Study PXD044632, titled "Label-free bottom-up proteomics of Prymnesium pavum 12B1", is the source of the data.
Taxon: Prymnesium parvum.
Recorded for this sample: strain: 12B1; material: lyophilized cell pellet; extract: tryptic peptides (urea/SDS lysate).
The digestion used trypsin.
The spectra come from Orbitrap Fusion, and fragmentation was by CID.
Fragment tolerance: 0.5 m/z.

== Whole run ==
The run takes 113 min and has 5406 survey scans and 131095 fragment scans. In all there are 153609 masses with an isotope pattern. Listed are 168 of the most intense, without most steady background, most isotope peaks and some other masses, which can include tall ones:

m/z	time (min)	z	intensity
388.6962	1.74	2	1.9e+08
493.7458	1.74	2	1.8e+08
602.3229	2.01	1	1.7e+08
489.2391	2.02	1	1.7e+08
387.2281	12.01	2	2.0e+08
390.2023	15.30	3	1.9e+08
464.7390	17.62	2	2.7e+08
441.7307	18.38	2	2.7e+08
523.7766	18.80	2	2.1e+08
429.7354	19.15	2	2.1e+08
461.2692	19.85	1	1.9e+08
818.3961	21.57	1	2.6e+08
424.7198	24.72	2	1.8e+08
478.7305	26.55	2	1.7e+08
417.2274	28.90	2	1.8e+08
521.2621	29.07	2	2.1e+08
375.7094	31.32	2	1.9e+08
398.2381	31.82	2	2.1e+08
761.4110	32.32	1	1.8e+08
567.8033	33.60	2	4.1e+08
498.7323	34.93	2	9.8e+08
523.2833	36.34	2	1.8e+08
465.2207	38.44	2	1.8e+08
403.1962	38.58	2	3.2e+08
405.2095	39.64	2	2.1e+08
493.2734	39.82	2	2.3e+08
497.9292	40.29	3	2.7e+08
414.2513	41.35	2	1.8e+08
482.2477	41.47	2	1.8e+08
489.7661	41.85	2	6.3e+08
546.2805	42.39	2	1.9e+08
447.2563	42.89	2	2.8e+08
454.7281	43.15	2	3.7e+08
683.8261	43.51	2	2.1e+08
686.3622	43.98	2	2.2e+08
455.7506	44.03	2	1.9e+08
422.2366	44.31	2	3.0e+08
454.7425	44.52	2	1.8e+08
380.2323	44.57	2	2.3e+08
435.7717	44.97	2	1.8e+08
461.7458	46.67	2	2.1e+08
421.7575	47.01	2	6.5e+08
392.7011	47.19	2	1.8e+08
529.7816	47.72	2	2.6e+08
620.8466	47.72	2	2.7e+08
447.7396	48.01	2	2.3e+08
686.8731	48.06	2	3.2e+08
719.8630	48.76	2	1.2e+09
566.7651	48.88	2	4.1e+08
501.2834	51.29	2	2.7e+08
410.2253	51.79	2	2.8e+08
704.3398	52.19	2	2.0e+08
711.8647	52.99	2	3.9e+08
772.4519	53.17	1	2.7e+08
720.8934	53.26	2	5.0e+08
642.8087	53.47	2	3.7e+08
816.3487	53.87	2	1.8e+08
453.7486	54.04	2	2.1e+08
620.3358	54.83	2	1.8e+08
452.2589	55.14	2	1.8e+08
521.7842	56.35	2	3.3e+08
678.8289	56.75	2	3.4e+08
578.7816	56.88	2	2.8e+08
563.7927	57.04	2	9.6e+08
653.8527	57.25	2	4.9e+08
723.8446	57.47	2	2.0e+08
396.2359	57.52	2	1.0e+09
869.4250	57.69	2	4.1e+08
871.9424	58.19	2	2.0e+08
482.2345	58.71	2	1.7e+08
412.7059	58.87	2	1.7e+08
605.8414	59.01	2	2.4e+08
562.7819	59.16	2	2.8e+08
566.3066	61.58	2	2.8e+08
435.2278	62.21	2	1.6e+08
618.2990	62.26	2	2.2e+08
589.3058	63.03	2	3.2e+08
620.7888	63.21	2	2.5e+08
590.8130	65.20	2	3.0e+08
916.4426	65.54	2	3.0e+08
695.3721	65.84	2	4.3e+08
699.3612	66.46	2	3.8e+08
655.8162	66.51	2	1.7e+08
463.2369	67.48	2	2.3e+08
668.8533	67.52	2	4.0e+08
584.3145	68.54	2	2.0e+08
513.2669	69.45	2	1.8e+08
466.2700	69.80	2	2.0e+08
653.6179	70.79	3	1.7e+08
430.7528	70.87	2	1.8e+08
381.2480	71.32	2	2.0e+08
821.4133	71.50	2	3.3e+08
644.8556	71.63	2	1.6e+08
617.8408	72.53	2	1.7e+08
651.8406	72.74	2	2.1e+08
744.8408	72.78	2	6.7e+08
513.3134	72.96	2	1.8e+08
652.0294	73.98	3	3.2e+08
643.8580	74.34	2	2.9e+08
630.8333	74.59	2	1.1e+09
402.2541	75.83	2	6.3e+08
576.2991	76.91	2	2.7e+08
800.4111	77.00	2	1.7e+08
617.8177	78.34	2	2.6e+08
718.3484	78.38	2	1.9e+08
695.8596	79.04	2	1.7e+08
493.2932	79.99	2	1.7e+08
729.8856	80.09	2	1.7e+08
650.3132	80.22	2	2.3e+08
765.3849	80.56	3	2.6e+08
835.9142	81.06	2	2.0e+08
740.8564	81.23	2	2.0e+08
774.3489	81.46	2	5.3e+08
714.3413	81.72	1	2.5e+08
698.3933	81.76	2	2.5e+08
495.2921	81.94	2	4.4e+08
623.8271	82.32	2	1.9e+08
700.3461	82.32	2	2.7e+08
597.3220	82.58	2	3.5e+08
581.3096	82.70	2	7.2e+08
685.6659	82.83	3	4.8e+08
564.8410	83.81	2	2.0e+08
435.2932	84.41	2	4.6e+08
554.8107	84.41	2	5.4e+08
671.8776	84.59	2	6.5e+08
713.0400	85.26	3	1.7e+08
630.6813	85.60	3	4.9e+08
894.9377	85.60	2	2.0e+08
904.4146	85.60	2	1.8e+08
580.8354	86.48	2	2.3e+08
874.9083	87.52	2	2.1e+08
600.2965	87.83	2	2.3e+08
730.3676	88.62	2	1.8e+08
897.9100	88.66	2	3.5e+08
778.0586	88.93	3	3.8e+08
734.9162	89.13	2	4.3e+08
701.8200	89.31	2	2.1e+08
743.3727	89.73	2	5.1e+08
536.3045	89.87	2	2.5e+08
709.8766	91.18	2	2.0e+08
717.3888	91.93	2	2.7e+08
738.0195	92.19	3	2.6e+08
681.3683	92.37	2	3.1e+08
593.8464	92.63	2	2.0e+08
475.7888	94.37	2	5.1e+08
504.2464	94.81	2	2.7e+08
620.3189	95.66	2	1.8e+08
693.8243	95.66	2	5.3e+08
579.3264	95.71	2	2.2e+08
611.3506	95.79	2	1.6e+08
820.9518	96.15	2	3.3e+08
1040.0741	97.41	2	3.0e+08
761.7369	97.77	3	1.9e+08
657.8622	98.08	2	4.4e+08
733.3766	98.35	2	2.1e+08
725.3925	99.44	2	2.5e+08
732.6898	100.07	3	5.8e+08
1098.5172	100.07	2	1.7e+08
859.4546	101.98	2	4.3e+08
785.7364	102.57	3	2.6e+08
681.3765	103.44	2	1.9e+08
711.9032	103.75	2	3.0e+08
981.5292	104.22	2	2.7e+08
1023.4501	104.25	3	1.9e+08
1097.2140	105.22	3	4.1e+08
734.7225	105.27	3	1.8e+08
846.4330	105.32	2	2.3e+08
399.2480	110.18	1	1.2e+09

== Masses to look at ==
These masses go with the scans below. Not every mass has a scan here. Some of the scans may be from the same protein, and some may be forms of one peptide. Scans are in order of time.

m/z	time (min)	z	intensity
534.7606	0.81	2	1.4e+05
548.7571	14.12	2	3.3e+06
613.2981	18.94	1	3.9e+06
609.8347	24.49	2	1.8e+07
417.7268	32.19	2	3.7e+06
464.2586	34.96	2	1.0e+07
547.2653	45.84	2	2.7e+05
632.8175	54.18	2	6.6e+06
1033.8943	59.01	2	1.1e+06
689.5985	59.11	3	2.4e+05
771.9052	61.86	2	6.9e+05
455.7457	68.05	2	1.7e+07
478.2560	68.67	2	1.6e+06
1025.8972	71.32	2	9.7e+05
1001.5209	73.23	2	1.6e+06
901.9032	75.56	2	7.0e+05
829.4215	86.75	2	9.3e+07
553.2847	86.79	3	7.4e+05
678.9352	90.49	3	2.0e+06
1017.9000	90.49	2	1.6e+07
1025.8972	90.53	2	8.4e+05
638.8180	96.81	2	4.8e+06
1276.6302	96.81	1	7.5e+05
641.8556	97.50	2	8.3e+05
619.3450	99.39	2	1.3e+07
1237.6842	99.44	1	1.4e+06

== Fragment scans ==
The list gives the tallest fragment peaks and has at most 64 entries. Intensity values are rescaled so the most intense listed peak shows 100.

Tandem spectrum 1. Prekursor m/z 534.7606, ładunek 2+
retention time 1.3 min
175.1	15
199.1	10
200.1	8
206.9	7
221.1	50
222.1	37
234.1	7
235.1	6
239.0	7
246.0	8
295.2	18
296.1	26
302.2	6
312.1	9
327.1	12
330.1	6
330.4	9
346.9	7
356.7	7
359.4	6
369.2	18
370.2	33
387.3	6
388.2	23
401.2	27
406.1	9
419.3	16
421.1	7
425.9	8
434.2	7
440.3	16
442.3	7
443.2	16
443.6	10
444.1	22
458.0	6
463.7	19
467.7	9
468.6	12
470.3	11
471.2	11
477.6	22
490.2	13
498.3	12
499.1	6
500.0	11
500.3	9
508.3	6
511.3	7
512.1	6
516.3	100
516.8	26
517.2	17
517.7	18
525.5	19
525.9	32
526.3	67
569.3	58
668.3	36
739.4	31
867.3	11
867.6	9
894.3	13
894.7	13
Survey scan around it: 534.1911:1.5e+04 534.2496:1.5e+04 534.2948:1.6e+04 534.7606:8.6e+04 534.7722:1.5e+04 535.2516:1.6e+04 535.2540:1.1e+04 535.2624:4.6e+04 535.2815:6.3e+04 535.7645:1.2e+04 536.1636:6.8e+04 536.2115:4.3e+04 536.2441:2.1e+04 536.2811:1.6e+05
Fragment ions: 175.1 = y1 +R | 440.3 = y3 +QH | 569.3 = y4 +E | 668.3 = y5 +V | 739.4 = y6 +A | 370.2 = y6²⁺ | 867.6 = y7 +Q | 434.2 = y7²⁺ | 330.1 = b3 +NSQ | 401.2 = b4 +A | 500.3 = b5 +V | 894.3 = b8 +EQH | 295.2 = y2-NH3 | 302.2 = a3 | 312.1 = b3-H2O or y2 | 525.9 = prec-H2O²⁺
ID: NSQAVEQHR
Confidence: 99%

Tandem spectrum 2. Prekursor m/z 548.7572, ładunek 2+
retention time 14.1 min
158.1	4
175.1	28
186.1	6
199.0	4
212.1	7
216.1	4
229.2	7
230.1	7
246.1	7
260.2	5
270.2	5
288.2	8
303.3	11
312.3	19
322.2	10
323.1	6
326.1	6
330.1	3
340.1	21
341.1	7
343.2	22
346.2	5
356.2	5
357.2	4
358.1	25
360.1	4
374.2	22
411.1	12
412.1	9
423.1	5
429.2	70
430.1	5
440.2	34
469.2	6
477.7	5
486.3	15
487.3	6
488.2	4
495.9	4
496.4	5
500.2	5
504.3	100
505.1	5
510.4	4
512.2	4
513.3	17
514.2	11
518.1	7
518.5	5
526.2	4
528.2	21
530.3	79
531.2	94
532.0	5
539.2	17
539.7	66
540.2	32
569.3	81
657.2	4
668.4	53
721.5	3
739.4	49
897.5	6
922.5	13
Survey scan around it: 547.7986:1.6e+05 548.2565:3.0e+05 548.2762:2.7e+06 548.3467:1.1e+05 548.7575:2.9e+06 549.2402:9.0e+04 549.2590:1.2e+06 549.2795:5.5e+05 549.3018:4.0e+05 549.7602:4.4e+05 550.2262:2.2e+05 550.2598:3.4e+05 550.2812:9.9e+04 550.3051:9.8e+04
Compared with scan 1, the neutral mass is about 27.99 Da heavier. The peaks in common include scan 1's y1, y3, y4, y5 and y6. Moved by the same mass: that scan's b3 to 358.1, b4 to 429.2, b5 to 528.2, b8 to 922.5.
Fragment ions: 175.1 = y1 +R | 312.3 = y2 +H | 440.2 = y3 +Q | 569.3 = y4 +E | 668.4 = y5 +V | 739.4 = y6 +A | 477.7 = y8²⁺ +SQ | 230.1 = b2 +[Formyl]-NS | 358.1 = b3 +Q | 429.2 = b4 +A | 528.2 = b5 +V | 922.5 = b8 +EQH | 158.1 = y1-NH3 | 721.5 = y6-H2O | 212.1 = b2-H2O | 340.1 = b3-H2O | 411.1 = b4-H2O | 330.1 = a3 | 539.7 = prec-H2O²⁺ | 430.1 = b4 M+1
ID: [Formyl]-NSQAVEQHR
Confidence: 85%
Runners-up: other, probability 15%

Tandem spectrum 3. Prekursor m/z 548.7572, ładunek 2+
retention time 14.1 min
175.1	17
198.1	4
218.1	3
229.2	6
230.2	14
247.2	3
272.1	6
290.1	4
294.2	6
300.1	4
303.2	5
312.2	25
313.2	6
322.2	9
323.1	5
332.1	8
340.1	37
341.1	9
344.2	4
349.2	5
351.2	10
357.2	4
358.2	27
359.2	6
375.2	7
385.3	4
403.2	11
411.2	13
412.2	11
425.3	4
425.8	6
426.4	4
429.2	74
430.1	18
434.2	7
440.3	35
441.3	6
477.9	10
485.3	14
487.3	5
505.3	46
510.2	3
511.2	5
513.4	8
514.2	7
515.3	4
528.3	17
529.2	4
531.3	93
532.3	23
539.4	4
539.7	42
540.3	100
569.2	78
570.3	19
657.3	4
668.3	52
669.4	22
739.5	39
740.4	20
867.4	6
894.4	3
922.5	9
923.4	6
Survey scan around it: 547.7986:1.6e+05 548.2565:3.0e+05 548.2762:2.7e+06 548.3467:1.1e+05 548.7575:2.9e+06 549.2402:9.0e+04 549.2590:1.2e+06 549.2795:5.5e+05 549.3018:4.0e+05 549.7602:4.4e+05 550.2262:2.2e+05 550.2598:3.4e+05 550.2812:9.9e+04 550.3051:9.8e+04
Same precursor as scan 2 and at about the same time. Shared peaks include scan 2's b8, y1, y2, y3, y4, y5, y6 and y8²⁺.
Fragment ions: 175.1 = y1 +R | 312.2 = y2 +H | 440.3 = y3 +Q | 569.2 = y4 +E | 668.3 = y5 +V | 739.5 = y6 +A | 867.4 = y7 +Q | 434.2 = y7²⁺ | 477.9 = y8²⁺ +S | 230.2 = b2 +[Formyl]-NS | 358.2 = b3 +Q | 429.2 = b4 +A | 528.3 = b5 +V | 657.3 = b6 +E | 922.5 = b8 +QH | 294.2 = y2-H2O | 340.1 = b3-H2O | 411.2 = b4-H2O | 510.2 = b5-H2O | 511.2 = b5-NH3 | 894.4 = a8 | 539.7 = prec-H2O²⁺ | 359.2 = b3 M+1 | 430.1 = b4 M+1 | 441.3 = y3 M+1 | 529.2 = b5 M+1 | 570.3 = y4 M+1 | 669.4 = y5 M+1 | 740.4 = y6 M+1 | 923.4 = b8 M+1
ID: [Formyl]-NSQAVEQHR
Confidence: 80%
Runners-up: other, probability 20%

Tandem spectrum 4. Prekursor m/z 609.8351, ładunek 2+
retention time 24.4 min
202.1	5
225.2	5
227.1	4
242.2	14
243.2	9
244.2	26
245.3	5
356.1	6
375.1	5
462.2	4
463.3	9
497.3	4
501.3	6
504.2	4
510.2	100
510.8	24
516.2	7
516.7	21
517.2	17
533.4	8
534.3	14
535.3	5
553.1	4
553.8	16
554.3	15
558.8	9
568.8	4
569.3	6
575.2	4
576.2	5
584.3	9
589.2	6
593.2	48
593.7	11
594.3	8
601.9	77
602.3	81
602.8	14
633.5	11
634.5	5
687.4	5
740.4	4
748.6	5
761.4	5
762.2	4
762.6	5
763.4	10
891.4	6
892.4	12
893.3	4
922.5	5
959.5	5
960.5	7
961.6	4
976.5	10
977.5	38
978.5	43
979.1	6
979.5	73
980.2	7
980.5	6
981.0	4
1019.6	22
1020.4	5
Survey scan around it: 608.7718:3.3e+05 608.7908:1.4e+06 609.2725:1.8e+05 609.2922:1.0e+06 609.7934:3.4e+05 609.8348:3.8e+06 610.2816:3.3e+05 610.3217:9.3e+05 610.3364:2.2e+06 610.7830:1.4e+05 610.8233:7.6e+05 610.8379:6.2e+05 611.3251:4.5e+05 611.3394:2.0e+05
Fragment ions: nothing assigned
ID: no reliable match

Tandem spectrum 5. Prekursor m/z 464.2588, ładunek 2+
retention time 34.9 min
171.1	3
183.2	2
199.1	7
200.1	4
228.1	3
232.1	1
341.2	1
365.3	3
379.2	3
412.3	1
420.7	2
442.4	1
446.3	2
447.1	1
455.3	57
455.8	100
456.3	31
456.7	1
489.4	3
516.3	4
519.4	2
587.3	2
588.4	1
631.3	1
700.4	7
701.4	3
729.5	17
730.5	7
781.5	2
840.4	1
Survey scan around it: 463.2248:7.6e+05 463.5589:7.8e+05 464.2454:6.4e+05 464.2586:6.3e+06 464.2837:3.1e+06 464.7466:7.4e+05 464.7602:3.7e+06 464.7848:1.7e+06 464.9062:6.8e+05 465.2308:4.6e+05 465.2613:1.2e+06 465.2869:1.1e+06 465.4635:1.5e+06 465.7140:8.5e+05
Fragment ions: 379.2 = y3 +FGR | 516.3 = y4 +H | 587.3 = y5 +A | 700.4 = y6 +L | 228.1 = b2 +QV | 341.2 = b3 +L | 412.3 = b4 +A | 455.3 = prec-H2O²⁺ | 588.4 = y5 M+1 | 701.4 = y6 M+1
ID: QVLAHFGR
Confidence: 99%

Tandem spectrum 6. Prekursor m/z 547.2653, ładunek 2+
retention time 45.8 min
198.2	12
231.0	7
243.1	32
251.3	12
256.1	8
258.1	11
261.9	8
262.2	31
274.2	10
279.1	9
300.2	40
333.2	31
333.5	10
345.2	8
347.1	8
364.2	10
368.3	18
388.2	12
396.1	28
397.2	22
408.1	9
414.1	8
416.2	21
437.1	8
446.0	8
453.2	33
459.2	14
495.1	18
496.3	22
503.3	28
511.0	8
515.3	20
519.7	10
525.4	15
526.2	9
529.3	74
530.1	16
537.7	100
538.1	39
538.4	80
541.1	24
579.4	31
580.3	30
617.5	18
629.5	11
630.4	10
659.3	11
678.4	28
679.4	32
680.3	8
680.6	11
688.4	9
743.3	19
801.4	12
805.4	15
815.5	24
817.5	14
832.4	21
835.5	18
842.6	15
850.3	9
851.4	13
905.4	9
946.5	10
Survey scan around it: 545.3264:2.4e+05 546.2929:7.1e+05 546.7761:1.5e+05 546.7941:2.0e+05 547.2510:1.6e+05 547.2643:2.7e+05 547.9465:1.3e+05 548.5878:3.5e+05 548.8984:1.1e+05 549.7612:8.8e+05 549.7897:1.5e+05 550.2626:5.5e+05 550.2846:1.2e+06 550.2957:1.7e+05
Fragment ions: 262.2 = y2 +SR | 333.2 = y3 +A | 503.3 = y5 +GL | 617.5 = y6 +N | 688.4 = y7 +A | 817.5 = y8 +E | 832.4 = b8 | 946.5 = y9-H2O | 388.2 = b3-H2O | 459.2 = b4-H2O | 743.3 = b7-H2O | 538.4 = prec-H2O²⁺
ID: EFEANGLASR
Confidence: 99%

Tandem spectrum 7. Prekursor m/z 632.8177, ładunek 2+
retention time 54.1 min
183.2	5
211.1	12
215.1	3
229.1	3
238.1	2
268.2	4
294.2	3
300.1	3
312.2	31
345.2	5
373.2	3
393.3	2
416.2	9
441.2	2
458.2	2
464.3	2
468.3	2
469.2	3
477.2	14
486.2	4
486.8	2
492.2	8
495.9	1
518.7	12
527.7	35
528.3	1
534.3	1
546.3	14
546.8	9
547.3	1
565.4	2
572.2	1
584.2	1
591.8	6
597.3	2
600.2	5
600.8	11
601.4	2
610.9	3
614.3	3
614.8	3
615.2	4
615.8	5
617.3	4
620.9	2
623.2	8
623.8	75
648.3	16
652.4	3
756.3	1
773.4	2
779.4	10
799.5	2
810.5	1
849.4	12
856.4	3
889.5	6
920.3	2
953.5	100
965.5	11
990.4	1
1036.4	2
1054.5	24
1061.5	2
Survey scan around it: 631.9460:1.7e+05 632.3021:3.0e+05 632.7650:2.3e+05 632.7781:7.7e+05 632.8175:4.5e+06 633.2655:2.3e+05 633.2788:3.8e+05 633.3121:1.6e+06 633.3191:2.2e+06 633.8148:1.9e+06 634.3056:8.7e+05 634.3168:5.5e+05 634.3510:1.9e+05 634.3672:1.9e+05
Fragment ions: 652.4 = y6 | 799.5 = y7 +M[Oxidation] | 856.4 = y8 +G | 953.5 = y9 +P | 477.2 = y9²⁺ | 1054.5 = y10 +T | 527.7 = y10²⁺ | 211.1 = b2 +PL | 312.2 = b3 +T | 518.7 = y10-H2O²⁺ | 294.2 = b3-H2O | 183.2 = a2 | 773.4 = a8 | 623.8 = prec-H2O²⁺
ID: PLTPGM[Oxidation]STAAFR
Confidence: 99%

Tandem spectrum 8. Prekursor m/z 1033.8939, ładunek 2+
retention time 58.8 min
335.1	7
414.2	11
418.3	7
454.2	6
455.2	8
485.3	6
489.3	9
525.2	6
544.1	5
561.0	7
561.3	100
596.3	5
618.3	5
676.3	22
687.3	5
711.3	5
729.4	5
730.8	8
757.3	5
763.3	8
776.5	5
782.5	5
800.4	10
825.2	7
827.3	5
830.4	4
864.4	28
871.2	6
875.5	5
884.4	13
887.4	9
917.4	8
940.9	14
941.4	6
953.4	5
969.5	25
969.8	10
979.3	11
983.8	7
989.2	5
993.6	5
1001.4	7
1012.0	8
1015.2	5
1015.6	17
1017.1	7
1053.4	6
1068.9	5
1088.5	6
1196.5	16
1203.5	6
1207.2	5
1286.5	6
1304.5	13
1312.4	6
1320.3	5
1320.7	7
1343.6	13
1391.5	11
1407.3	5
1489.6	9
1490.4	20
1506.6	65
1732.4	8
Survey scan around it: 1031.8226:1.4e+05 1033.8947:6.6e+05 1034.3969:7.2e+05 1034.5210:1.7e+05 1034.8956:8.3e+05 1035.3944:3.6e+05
Fragment ions: 335.1 = y2 +C[Carbamidomethyl]R | 561.3 = y4 +PE | 676.3 = y5 +D | 763.3 = y6 +S | 864.4 = y7 +T | 979.3 = y8 +D | 1196.5 = y10 +GC[Carbamidomethyl] | 1343.6 = y11 +M[Oxidation] | 1490.4 = y12 +M[Oxidation] | 827.3 = y13²⁺ +Y | 884.4 = y14²⁺ +N | 940.9 = y15²⁺ +L | 414.2 = b4 | 1088.5 = b9 | 1203.5 = b10 +D | 1304.5 = b11 +T | 1391.5 = b12 +S | 1506.6 = b13 +D | 1286.5 = b11-H2O | 1489.6 = b13-NH3
ID: SVLNYM[Oxidation]M[Oxidation]GC[Carbamidomethyl]DTSDPEC[Carbamidomethyl]R
Confidence: 99%

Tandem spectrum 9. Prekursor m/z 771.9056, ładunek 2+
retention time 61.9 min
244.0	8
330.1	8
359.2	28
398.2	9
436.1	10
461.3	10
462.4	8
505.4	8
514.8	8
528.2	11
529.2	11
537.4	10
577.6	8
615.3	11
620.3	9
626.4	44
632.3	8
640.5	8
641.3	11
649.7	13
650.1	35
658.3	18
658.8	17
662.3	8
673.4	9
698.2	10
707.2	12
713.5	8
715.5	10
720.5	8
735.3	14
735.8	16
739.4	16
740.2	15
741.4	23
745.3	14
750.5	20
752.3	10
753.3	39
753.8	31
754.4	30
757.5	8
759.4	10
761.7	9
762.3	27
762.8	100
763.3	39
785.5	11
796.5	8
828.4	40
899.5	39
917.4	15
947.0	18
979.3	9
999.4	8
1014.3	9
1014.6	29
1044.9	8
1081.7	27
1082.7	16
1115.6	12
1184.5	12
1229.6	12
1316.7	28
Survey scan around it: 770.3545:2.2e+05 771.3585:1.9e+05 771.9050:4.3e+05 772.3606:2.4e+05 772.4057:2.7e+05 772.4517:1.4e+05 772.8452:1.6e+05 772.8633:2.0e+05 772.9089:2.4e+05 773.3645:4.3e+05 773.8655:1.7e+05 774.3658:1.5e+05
Fragment ions: 359.2 = y3 +LAR | 626.4 = y6 +PAV | 741.4 = y7 +D | 828.4 = y8 +S | 899.5 = y9 +A | 1115.6 = y11 +TD | 1229.6 = y12 +N | 615.3 = y12²⁺ | 1316.7 = y13 +S | 658.8 = y13²⁺ | 917.4 = b9 | 1184.5 = b12 +PAV | 762.8 = prec-H2O²⁺
ID: IISNTDASDPAVLAR
Confidence: 99%

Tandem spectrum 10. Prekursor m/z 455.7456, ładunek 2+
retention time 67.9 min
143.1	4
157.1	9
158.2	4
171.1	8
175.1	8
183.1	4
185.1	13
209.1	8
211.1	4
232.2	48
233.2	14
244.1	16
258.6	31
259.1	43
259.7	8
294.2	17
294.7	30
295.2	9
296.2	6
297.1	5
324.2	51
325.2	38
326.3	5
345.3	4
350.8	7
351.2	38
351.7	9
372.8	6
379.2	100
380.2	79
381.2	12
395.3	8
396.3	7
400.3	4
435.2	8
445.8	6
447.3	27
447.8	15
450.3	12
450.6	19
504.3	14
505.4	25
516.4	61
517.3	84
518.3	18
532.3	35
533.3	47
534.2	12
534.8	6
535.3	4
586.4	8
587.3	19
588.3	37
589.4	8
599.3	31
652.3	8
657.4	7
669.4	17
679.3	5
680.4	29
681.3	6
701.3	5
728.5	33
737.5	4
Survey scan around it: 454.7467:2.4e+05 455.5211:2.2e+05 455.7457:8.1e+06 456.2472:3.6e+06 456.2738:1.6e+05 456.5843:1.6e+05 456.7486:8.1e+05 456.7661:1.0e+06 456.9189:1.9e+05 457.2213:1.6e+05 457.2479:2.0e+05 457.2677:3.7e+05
Against scan 5, the neutral mass is about 17.03 Da lighter. Shared peaks include scan 5's y3, y4 and y5. Moved by the same mass: that scan's b2 to 211.1, b3 to 324.2, b4 to 395.3.
Fragment ions: 175.1 = y1 +R | 232.2 = y2 +G | 379.2 = y3 +F | 516.4 = y4 +H | 259.1 = y4²⁺ | 587.3 = y5 +A | 294.2 = y5²⁺ | 350.8 = y6²⁺ +L | 400.3 = y7²⁺ +V | 211.1 = b2 +[Gln->pyro-Glu]-QV | 324.2 = b3 +L | 395.3 = b4 +A | 532.3 = b5 +H | 679.3 = b6 +F | 157.1 = y1-H2O | 183.1 = a2 | 504.3 = a5
ID: [Gln->pyro-Glu]-QVLAHFGR
Confidence: 99%

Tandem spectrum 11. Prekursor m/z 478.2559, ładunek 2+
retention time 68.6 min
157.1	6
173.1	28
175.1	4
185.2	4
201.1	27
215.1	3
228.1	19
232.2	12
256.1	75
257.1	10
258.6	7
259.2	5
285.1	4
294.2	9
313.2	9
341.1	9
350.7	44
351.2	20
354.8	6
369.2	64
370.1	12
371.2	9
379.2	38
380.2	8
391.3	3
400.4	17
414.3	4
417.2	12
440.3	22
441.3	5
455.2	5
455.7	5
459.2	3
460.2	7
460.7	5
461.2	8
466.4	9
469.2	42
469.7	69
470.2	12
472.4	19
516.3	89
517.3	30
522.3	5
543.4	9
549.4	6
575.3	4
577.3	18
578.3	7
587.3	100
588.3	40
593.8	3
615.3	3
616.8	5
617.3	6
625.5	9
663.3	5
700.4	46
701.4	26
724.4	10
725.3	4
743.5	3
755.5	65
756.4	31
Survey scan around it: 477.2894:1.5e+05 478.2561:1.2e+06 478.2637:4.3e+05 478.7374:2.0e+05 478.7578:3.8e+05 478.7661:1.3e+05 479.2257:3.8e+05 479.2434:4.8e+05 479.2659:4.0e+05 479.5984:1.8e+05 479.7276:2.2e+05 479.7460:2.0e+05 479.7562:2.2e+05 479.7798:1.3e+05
Against scan 5, this peptide measures about 27.99 Da heavier. Recurring here: scan 5's y3, y4, y5 and y6. Shifted by that mass: scan 5's b2 to 256.1, b3 to 369.2, b4 to 440.3.
Fragment ions: 175.1 = y1 +R | 232.2 = y2 +G | 379.2 = y3 +F | 516.3 = y4 +H | 258.6 = y4²⁺ | 587.3 = y5 +A | 294.2 = y5²⁺ | 700.4 = y6 +L | 350.7 = y6²⁺ | 400.4 = y7²⁺ +V | 256.1 = b2 +[Formyl]-QV | 369.2 = b3 +L | 440.3 = b4 +A | 577.3 = b5 +H | 724.4 = b6 +F | 215.1 = y2-NH3 | 351.2 = b3-H2O | 228.1 = a2 | 549.4 = a5 | 469.7 = prec-H2O²⁺ | 370.1 = b3 M+1 | 380.2 = y3 M+1 | 441.3 = b4 M+1 | 517.3 = y4 M+1 | 578.3 = b5 M+1 | 588.3 = y5 M+1 | 701.4 = y6 M+1 | 725.3 = b6 M+1
ID: [Formyl]-QVLAHFGR
Confidence: 90%

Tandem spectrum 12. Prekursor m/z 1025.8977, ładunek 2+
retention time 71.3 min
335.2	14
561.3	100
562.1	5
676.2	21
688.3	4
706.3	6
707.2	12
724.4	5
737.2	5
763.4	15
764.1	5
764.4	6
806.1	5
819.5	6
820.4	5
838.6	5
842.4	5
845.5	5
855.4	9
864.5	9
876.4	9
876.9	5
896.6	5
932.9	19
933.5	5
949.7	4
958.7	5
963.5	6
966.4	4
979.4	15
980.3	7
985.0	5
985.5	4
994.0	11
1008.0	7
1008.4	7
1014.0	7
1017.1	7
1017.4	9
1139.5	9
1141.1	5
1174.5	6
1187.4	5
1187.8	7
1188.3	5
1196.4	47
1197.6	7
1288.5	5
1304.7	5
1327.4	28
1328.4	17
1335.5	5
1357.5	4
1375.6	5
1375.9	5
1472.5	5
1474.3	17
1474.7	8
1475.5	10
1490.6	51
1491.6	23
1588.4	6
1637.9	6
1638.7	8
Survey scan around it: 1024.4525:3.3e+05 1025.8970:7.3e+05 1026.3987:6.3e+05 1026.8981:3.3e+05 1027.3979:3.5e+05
Compared with scan 8, this peptide measures about 15.99 Da lighter. The peaks in common include scan 8's y2, y4, y5, y6, y7, y8 and y10. Moved by the same mass: that scan's b10 to 1187.4, b11 to 1288.5, b12 to 1375.6, b13 to 1490.6, y11 to 1327.4.
Fragment ions: 335.2 = y2 +C[Carbamidomethyl]R | 561.3 = y4 +PE | 676.2 = y5 +D | 763.4 = y6 +S | 864.5 = y7 +T | 979.4 = y8 +D | 1139.5 = y9 +C[Carbamidomethyl] | 1196.4 = y10 +G | 1327.4 = y11 +M | 1474.3 = y12 +M[Oxidation] | 819.5 = y13²⁺ +Y | 876.4 = y14²⁺ +N | 932.9 = y15²⁺ +L | 724.4 = b6 | 855.4 = b7 +M | 1187.4 = b10 +GC[Carbamidomethyl]D | 1288.5 = b11 +T | 1375.6 = b12 +S | 1490.6 = b13 +D | 706.3 = b6-H2O | 707.2 = b6-NH3 | 1357.5 = b12-H2O | 1472.5 = b13-H2O | 1017.1 = prec-H2O²⁺ | 562.1 = y4 M+1 | 980.3 = y8 M+1 | 1197.6 = y10 M+1 | 1328.4 = y11 M+1 | 1491.6 = b13 M+1
ID: SVLNYM[Oxidation]MGC[Carbamidomethyl]DTSDPEC[Carbamidomethyl]R
Confidence: 99%

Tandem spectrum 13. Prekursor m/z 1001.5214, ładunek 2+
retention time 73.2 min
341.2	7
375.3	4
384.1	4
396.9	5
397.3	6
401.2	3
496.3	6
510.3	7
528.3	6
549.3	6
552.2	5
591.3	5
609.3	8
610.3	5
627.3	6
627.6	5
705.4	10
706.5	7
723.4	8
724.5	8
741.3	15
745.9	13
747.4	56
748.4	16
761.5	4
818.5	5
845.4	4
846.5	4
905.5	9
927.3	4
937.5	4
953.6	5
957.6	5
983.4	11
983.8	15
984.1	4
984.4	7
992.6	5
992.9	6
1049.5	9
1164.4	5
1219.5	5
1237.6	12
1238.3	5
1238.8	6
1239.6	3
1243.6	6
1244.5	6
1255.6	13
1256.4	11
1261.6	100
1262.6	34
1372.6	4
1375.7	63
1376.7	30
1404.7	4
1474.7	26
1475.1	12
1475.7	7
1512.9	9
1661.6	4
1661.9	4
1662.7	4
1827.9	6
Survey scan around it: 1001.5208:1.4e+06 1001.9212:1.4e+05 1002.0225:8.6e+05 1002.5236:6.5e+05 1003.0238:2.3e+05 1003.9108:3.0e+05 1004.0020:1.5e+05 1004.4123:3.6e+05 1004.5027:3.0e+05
Fragment ions: 375.3 = y3 +SIR | 549.3 = y5 +SS | 747.4 = y7 +PT | 818.5 = y8 +A | 905.5 = y9 +S | 1049.5 = y11 +GS | 1164.4 = y12 +D | 1261.6 = y13 +P | 1375.7 = y14 +N | 1474.7 = y15 +V | 528.3 = b5 | 627.3 = b6 +V | 741.3 = b7 +N | 953.6 = b9 +PD | 1255.6 = b13 | 1827.9 = b19 | 1243.6 = y13-H2O | 1244.5 = y13-NH3 | 397.3 = b4-H2O | 510.3 = b5-H2O | 609.3 = b6-H2O | 723.4 = b7-H2O | 724.5 = b7-NH3 | 1237.6 = b13-H2O | 1512.9 = a16 | 748.4 = y7 M+1 | 1256.4 = b13 M+1 | 1262.6 = y13 M+1 | 1376.7 = y14 M+1
ID: IISTIVNPDGSSAPTSSSIR
Confidence: 99%

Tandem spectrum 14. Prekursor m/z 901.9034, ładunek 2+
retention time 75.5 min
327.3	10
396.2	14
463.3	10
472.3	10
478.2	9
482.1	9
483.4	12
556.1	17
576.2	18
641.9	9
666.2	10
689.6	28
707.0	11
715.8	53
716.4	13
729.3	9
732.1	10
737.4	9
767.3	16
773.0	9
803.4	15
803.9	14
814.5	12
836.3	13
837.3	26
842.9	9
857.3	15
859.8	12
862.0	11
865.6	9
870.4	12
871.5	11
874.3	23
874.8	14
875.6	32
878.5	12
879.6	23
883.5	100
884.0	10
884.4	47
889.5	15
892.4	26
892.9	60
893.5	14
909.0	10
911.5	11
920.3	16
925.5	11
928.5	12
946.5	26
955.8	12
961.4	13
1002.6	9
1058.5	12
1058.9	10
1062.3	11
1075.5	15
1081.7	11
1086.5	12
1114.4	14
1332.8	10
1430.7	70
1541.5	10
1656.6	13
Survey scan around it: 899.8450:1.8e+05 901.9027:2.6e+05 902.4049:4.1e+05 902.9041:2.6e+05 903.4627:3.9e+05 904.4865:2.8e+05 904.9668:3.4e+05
Fragment ions: 576.2 = y5 | 875.6 = y7 +WL | 946.5 = y8 +A | 1075.5 = y9 +E | 1430.7 = y12 +PEE | 715.8 = y12²⁺ | 857.3 = b7 | 1114.4 = b9 +AW | 1541.5 = b13 | 1656.6 = b14 +D | 1058.5 = y9-NH3 | 1086.5 = a9 | 928.5 = y8-H2O or b8 | 892.9 = prec-H2O²⁺
ID: [Formyl]-ENTPEEEAWLADKDK
Confidence: 45%
Runners-up: ENT[Formyl]PEEEAWLADKDK, probability 15%; other, probability 40%
These differ only in where the modification sits.

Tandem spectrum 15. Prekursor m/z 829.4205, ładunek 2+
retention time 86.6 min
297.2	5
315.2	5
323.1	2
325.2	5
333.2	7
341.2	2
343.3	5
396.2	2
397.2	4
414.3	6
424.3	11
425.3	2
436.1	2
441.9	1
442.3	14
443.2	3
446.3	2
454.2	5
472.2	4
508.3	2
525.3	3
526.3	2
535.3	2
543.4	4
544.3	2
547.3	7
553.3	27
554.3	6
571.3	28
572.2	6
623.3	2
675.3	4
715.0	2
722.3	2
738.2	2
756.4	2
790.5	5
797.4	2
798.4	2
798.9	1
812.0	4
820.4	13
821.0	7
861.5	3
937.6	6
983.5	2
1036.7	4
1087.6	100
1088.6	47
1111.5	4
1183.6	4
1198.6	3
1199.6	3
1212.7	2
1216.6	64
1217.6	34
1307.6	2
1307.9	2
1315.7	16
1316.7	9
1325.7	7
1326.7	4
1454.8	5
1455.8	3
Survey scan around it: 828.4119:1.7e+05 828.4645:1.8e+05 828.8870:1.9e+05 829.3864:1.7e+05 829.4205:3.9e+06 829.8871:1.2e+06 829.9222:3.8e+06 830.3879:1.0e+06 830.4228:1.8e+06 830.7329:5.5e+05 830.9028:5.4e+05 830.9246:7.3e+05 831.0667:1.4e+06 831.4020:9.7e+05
Fragment ions: 333.2 = y3 +EGK | 446.3 = y4 +I | 547.3 = y5 +T | 675.3 = y6 +Q | 861.5 = y7 +W | 1087.6 = y9 +PE | 1216.6 = y10 +E | 1315.7 = y11 +V | 715.0 = y12²⁺ +L | 343.3 = b4 | 442.3 = b5 +V | 571.3 = b6 +E | 797.4 = b8 +PE | 983.5 = b9 +W | 1111.5 = b10 +Q | 1212.7 = b11 +T | 1325.7 = b12 +I | 1454.8 = b13 +E | 1198.6 = y10-H2O | 1199.6 = y10-NH3 | 325.2 = b4-H2O | 424.3 = b5-H2O | 553.3 = b6-H2O | 414.3 = a5 | 543.4 = a6 | 820.4 = prec-H2O²⁺ | 425.3 = b5-H2O M+1 | 443.2 = b5 M+1 | 572.2 = b6 M+1 | 1088.6 = y9 M+1 | 1217.6 = y10 M+1 | 1316.7 = y11 M+1 | 1326.7 = b12 M+1 | 1455.8 = b13 M+1
ID: AGTLVEPEWQTIEGK
Confidence: 99%

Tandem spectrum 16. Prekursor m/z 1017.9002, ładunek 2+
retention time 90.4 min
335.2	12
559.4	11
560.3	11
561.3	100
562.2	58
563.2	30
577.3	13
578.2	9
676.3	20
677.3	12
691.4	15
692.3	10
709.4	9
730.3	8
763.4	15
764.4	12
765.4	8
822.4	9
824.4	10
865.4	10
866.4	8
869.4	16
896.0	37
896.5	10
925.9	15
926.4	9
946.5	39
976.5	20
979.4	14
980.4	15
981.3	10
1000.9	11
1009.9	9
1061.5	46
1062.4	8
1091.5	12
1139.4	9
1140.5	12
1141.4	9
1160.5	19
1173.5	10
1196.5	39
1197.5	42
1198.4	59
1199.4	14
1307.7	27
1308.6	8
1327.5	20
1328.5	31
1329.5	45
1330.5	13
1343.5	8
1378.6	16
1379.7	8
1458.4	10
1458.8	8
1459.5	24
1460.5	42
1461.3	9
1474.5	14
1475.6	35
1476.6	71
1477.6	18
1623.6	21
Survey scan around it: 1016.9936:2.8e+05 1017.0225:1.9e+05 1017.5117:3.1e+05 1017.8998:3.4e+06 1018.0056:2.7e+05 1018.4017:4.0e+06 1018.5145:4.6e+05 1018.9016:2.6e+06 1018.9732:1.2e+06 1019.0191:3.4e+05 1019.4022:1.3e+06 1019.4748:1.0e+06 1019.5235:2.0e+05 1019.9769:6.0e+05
Against scan 12, the neutral mass is about 15.99 Da lighter. Shared peaks include scan 12's y2, y4, y5, y6, y8, y9, y10 and y11. Moved by the same mass: that scan's b13 to 1474.5, y12 to 1458.4.
Fragment ions: 335.2 = y2 +C[Carbamidomethyl]R | 561.3 = y4 +PE | 676.3 = y5 +D | 763.4 = y6 +S | 979.4 = y8 +DT | 1139.4 = y9 +C[Carbamidomethyl] | 1196.5 = y10 +G | 1327.5 = y11 +M | 1458.4 = y12 +M | 577.3 = b5 | 896.5 = b8 +MMG | 1474.5 = b13 | 559.4 = b5-H2O | 560.3 = b5-NH3 | 691.4 = b6-NH3 | 822.4 = b7-NH3
ID: SVLNYMMGC[Carbamidomethyl]DTSDPEC[Carbamidomethyl]R
Confidence: 99%

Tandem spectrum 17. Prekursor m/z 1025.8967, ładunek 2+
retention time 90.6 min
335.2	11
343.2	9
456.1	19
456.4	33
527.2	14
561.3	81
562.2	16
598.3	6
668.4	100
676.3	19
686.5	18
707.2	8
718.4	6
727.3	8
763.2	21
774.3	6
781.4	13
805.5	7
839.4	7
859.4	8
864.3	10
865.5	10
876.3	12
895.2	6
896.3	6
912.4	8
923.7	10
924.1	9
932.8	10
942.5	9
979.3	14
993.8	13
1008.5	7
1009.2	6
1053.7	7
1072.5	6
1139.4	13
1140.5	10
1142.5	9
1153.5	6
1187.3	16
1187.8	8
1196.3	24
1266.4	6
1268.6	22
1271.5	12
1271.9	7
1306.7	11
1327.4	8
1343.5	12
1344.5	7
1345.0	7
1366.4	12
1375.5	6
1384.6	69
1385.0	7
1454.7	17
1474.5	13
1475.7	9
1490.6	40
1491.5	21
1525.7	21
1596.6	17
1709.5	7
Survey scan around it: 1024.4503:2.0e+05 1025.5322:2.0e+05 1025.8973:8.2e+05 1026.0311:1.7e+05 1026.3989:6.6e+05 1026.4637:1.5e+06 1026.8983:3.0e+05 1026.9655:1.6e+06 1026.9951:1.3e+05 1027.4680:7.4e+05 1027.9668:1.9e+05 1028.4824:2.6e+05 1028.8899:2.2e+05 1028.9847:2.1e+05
The same precursor as scan 12, but 19 min later. A modification may sit on another residue here, which would move the fragments between the two sites. Recurring here: that scan's y6, y7, y8, y9, y10, y12, y14²⁺ and y15²⁺.
Fragment ions: 335.2 = y2 +C[Carbamidomethyl]R | 561.3 = y4 +PE | 676.3 = y5 +D | 763.2 = y6 +S | 864.3 = y7 +T | 979.3 = y8 +D | 1139.4 = y9 +C[Carbamidomethyl] | 1196.3 = y10 +G | 1343.5 = y11 +M[Oxidation] | 1474.5 = y12 +M | 876.3 = y14²⁺ +NY | 932.8 = y15²⁺ +L | 912.4 = b8 | 1072.5 = b9 +C[Carbamidomethyl] | 1187.3 = b10 +D | 1375.5 = b12 +TS | 1490.6 = b13 +D | 895.2 = b8-NH3 | 1271.5 = b11-NH3 | 562.2 = y4 M+1 | 1140.5 = y9 M+1 | 1344.5 = y11 M+1 | 1475.7 = y12 M+1 | 1491.5 = b13 M+1
ID: SVLNYMM[Oxidation]GC[Carbamidomethyl]DTSDPEC[Carbamidomethyl]R
Confidence: 50%
Runners-up: SVLNYM[Oxidation]MGC[Carbamidomethyl]DTSDPEC[Carbamidomethyl]R, probability 50%
These differ only in where the modification sits.

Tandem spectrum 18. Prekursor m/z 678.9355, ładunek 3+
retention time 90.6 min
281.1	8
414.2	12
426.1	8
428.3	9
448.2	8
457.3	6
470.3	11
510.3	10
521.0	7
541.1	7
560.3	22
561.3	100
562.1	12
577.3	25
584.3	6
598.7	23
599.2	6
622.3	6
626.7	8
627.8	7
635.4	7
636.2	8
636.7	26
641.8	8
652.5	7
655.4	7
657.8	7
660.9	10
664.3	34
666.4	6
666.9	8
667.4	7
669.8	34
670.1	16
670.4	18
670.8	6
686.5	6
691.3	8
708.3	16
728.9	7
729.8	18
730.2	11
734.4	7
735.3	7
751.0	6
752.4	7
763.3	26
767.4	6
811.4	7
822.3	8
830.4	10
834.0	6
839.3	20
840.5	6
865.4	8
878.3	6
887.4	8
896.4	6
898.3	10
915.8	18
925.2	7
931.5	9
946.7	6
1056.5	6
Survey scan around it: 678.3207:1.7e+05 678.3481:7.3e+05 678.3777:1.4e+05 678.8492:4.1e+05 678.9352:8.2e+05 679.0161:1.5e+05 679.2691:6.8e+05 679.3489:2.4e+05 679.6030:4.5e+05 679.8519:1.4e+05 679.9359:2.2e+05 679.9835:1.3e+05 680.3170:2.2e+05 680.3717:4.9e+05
The same neutral mass as scan 16, at another charge and at about the same time. Recurring here: scan 16's b5, b8, y4 and y6.
Fragment ions: 561.3 = y4 | 281.1 = y4²⁺ | 763.3 = y6 +SD | 598.7 = y10²⁺ | 664.3 = y11²⁺ +M | 729.8 = y12²⁺ +M | 414.2 = b4 | 577.3 = b5 +Y | 708.3 = b6 +M | 839.3 = b7 +M | 896.4 = b8 +G | 1056.5 = b9 +C[Carbamidomethyl] | 636.7 = b11²⁺ +DT | 915.8 = y15-H2O²⁺ | 560.3 = b5-NH3 | 691.3 = b6-NH3 | 822.3 = b7-NH3 | 562.1 = y4 M+1 | 840.5 = b7 M+1
ID: SVLNYMMGC[Carbamidomethyl]DTSDPEC[Carbamidomethyl]R
Confidence: 99%

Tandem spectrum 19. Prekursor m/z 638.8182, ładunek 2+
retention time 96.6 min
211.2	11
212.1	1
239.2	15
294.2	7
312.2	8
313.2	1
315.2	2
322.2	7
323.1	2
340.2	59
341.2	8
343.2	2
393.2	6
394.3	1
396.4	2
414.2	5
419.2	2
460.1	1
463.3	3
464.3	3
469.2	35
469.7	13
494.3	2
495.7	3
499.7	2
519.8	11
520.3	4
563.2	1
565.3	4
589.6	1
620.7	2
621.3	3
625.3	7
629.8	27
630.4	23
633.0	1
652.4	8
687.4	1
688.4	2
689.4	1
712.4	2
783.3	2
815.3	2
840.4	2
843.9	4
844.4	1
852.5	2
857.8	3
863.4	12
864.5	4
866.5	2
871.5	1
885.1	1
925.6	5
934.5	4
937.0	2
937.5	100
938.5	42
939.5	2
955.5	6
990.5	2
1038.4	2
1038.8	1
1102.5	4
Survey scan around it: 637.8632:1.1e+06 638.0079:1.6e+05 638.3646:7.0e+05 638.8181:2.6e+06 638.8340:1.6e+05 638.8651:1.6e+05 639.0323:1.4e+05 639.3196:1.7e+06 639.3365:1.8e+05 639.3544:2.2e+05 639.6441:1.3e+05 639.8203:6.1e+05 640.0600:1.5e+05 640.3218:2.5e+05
Fragment ions: 393.2 = y3 +AFR | 464.3 = y4 +A | 565.3 = y5 +T | 652.4 = y6 +S | 840.4 = y8 +GM | 937.5 = y9 +P | 469.2 = y9²⁺ | 519.8 = y10²⁺ +T | 239.2 = b2 +[Formyl]-PL | 340.2 = b3 +T | 494.3 = b5 +PG | 625.3 = b6 +M | 955.5 = b10 | 1102.5 = b11 +F | 866.5 = b9-H2O | 211.2 = a2 | 312.2 = a3 | 629.8 = prec-H2O²⁺ | 394.3 = y3 M+1 | 938.5 = y9 M+1
ID: [Formyl]-PLTPGMSTAAFR
Confidence: 90%

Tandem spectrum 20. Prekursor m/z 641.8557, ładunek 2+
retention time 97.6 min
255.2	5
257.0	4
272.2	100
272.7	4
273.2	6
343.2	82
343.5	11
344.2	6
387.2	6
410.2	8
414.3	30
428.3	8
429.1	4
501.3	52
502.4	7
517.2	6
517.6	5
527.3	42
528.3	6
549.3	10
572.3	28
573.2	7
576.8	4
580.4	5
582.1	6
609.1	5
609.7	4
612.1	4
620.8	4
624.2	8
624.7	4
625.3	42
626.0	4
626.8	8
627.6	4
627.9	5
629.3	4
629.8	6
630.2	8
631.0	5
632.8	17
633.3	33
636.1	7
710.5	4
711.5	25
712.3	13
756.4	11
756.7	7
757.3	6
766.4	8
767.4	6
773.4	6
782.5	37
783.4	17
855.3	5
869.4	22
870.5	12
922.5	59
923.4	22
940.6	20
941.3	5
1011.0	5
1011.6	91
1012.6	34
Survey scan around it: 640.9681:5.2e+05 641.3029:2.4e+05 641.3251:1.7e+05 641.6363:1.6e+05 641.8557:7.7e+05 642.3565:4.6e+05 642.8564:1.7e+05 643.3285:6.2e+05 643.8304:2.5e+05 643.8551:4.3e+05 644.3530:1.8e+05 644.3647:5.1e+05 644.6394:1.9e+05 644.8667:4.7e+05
Fragment ions: 272.2 = y2 +PR | 343.2 = y3 +A | 414.3 = y4 +A | 501.3 = y5 +S | 572.3 = y6 +A | 756.4 = y8 +IA | 428.3 = b4 | 527.3 = b5 +V | 711.5 = b7 +IA | 782.5 = b8 +A | 869.4 = b9 +S | 940.6 = b10 +A | 1011.6 = b11 +A | 255.2 = y2-NH3 | 410.2 = b4-H2O | 922.5 = b10-H2O | 633.3 = prec-H2O²⁺ | 502.4 = y5 M+1 | 528.3 = b5 M+1 | 573.2 = y6 M+1 | 712.3 = b7 M+1 | 783.4 = b8 M+1 | 870.5 = b9 M+1 | 923.4 = b10-H2O M+1 | 1012.6 = b11 M+1
ID: [Formyl]-QLSAVIAASAAPR
Confidence: 90%

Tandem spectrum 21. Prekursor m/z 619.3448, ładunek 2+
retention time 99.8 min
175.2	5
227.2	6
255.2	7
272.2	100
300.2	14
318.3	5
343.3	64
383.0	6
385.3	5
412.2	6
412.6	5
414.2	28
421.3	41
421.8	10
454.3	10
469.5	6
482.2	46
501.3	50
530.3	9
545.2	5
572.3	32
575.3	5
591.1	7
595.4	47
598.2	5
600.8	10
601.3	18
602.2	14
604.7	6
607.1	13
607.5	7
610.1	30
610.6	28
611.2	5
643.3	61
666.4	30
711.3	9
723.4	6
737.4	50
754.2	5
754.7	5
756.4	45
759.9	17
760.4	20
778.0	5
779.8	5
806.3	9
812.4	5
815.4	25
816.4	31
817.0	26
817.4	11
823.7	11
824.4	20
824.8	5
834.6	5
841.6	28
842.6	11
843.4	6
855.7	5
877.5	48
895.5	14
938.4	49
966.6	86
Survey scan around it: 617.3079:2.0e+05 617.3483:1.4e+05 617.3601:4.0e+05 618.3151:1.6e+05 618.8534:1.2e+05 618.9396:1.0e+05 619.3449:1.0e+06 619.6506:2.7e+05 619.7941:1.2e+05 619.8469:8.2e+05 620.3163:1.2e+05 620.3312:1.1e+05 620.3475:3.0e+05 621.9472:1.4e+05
Relative to scan 20, this peptide measures about 45.02 Da lighter. Shared peaks include that scan's y2, y3, y4, y5, y6 and y8. Moved by the same mass: that scan's b5 to 482.2, b7 to 666.4, b8 to 737.4, b9 to 824.4, b10 to 895.5.
Fragment ions: 175.2 = y1 +R | 272.2 = y2 +P | 343.3 = y3 +A | 414.2 = y4 +A | 501.3 = y5 +S | 572.3 = y6 +A | 643.3 = y7 +A | 756.4 = y8 +I | 855.7 = y9 +V | 482.2 = b5 | 595.4 = b6 +I | 666.4 = b7 +A | 737.4 = b8 +A | 824.4 = b9 +S | 895.5 = b10 +A | 966.6 = b11 +A | 255.2 = y2-NH3 | 877.5 = b10-H2O | 454.3 = a5 | 610.6 = prec-H2O²⁺
ID: [Gln->pyro-Glu]-QLSAVIAASAAPR
Confidence: 99%

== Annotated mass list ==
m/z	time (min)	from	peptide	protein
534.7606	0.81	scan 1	NSQAVEQHR	Uncharacterized protein (A0AB34JKP4)
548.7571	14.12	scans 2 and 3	[Formyl]-NSQAVEQHR	Uncharacterized protein (A0AB34JKP4)
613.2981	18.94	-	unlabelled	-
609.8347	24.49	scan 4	unlabelled	-
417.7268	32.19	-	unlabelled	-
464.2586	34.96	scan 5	QVLAHFGR	Uncharacterized protein (A0AB34JKP4)
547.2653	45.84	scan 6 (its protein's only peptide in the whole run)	EFEANGLASR	tRNA (adenine(58)-N(1))-methyltransferase (A0AB34K3H1) (rests on one peptide)
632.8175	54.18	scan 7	PLTPGM[Oxidation]STAAFR	Uncharacterized protein (A0AB34JKP4)
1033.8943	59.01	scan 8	SVLNYM[Oxidation]M[Oxidation]GC[Carbamidomethyl]DTSDPEC[Carbamidomethyl]R	Uncharacterized protein (A0AB34JKP4)
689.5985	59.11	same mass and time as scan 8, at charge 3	SVLNYM[Oxidation]M[Oxidation]GC[Carbamidomethyl]DTSDPEC[Carbamidomethyl]R	Uncharacterized protein (A0AB34JKP4)
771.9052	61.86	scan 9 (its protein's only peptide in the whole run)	IISNTDASDPAVLAR	Uncharacterized protein (A0AB34JZV5) (rests on one peptide)
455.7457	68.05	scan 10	[Gln->pyro-Glu]-QVLAHFGR	Uncharacterized protein (A0AB34JKP4)
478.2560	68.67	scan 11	[Formyl]-QVLAHFGR	Uncharacterized protein (A0AB34JKP4)
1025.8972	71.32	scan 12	SVLNYM[Oxidation]MGC[Carbamidomethyl]DTSDPEC[Carbamidomethyl]R	Uncharacterized protein (A0AB34JKP4)
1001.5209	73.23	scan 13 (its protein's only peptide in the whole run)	IISTIVNPDGSSAPTSSSIR	Major facilitator superfamily (MFS) profile domain-containing protein (A0AB34JNY5) (rests on one peptide)
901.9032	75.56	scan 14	[Formyl]-ENTPEEEAWLADKDK (only a guess)	Uncharacterized protein (A0AB34JKP4), if the peptide is right
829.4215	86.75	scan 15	AGTLVEPEWQTIEGK	Uncharacterized protein (A0AB34JKP4)
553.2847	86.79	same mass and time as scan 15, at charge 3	AGTLVEPEWQTIEGK	Uncharacterized protein (A0AB34JKP4)
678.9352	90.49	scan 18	SVLNYMMGC[Carbamidomethyl]DTSDPEC[Carbamidomethyl]R	Uncharacterized protein (A0AB34JKP4)
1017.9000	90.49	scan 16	SVLNYMMGC[Carbamidomethyl]DTSDPEC[Carbamidomethyl]R	Uncharacterized protein (A0AB34JKP4)
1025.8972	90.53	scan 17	SVLNYMM[Oxidation]GC[Carbamidomethyl]DTSDPEC[Carbamidomethyl]R (site uncertain)	Uncharacterized protein (A0AB34JKP4)
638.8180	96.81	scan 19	[Formyl]-PLTPGMSTAAFR	Uncharacterized protein (A0AB34JKP4)
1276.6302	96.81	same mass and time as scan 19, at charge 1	[Formyl]-PLTPGMSTAAFR	Uncharacterized protein (A0AB34JKP4)
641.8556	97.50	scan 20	[Formyl]-QLSAVIAASAAPR	Uncharacterized protein (A0AB34JKP4)
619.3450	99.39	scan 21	[Gln->pyro-Glu]-QLSAVIAASAAPR	Uncharacterized protein (A0AB34JKP4)
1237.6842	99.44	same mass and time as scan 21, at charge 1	[Gln->pyro-Glu]-QLSAVIAASAAPR	Uncharacterized protein (A0AB34JKP4)

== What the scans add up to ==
- Scans 1, 2, 5, 7, 8, 10, 11, 12, 15, 16, 17, 18, 19, 20 and 21: 6 peptides of Uncharacterized protein (AB1Y20_017598, A0AB34JKP4). These scans cover residues 2-26, 30-46, 85-99 and 191-207 of its 250 residues. Scans 3 and 14 may belong here too.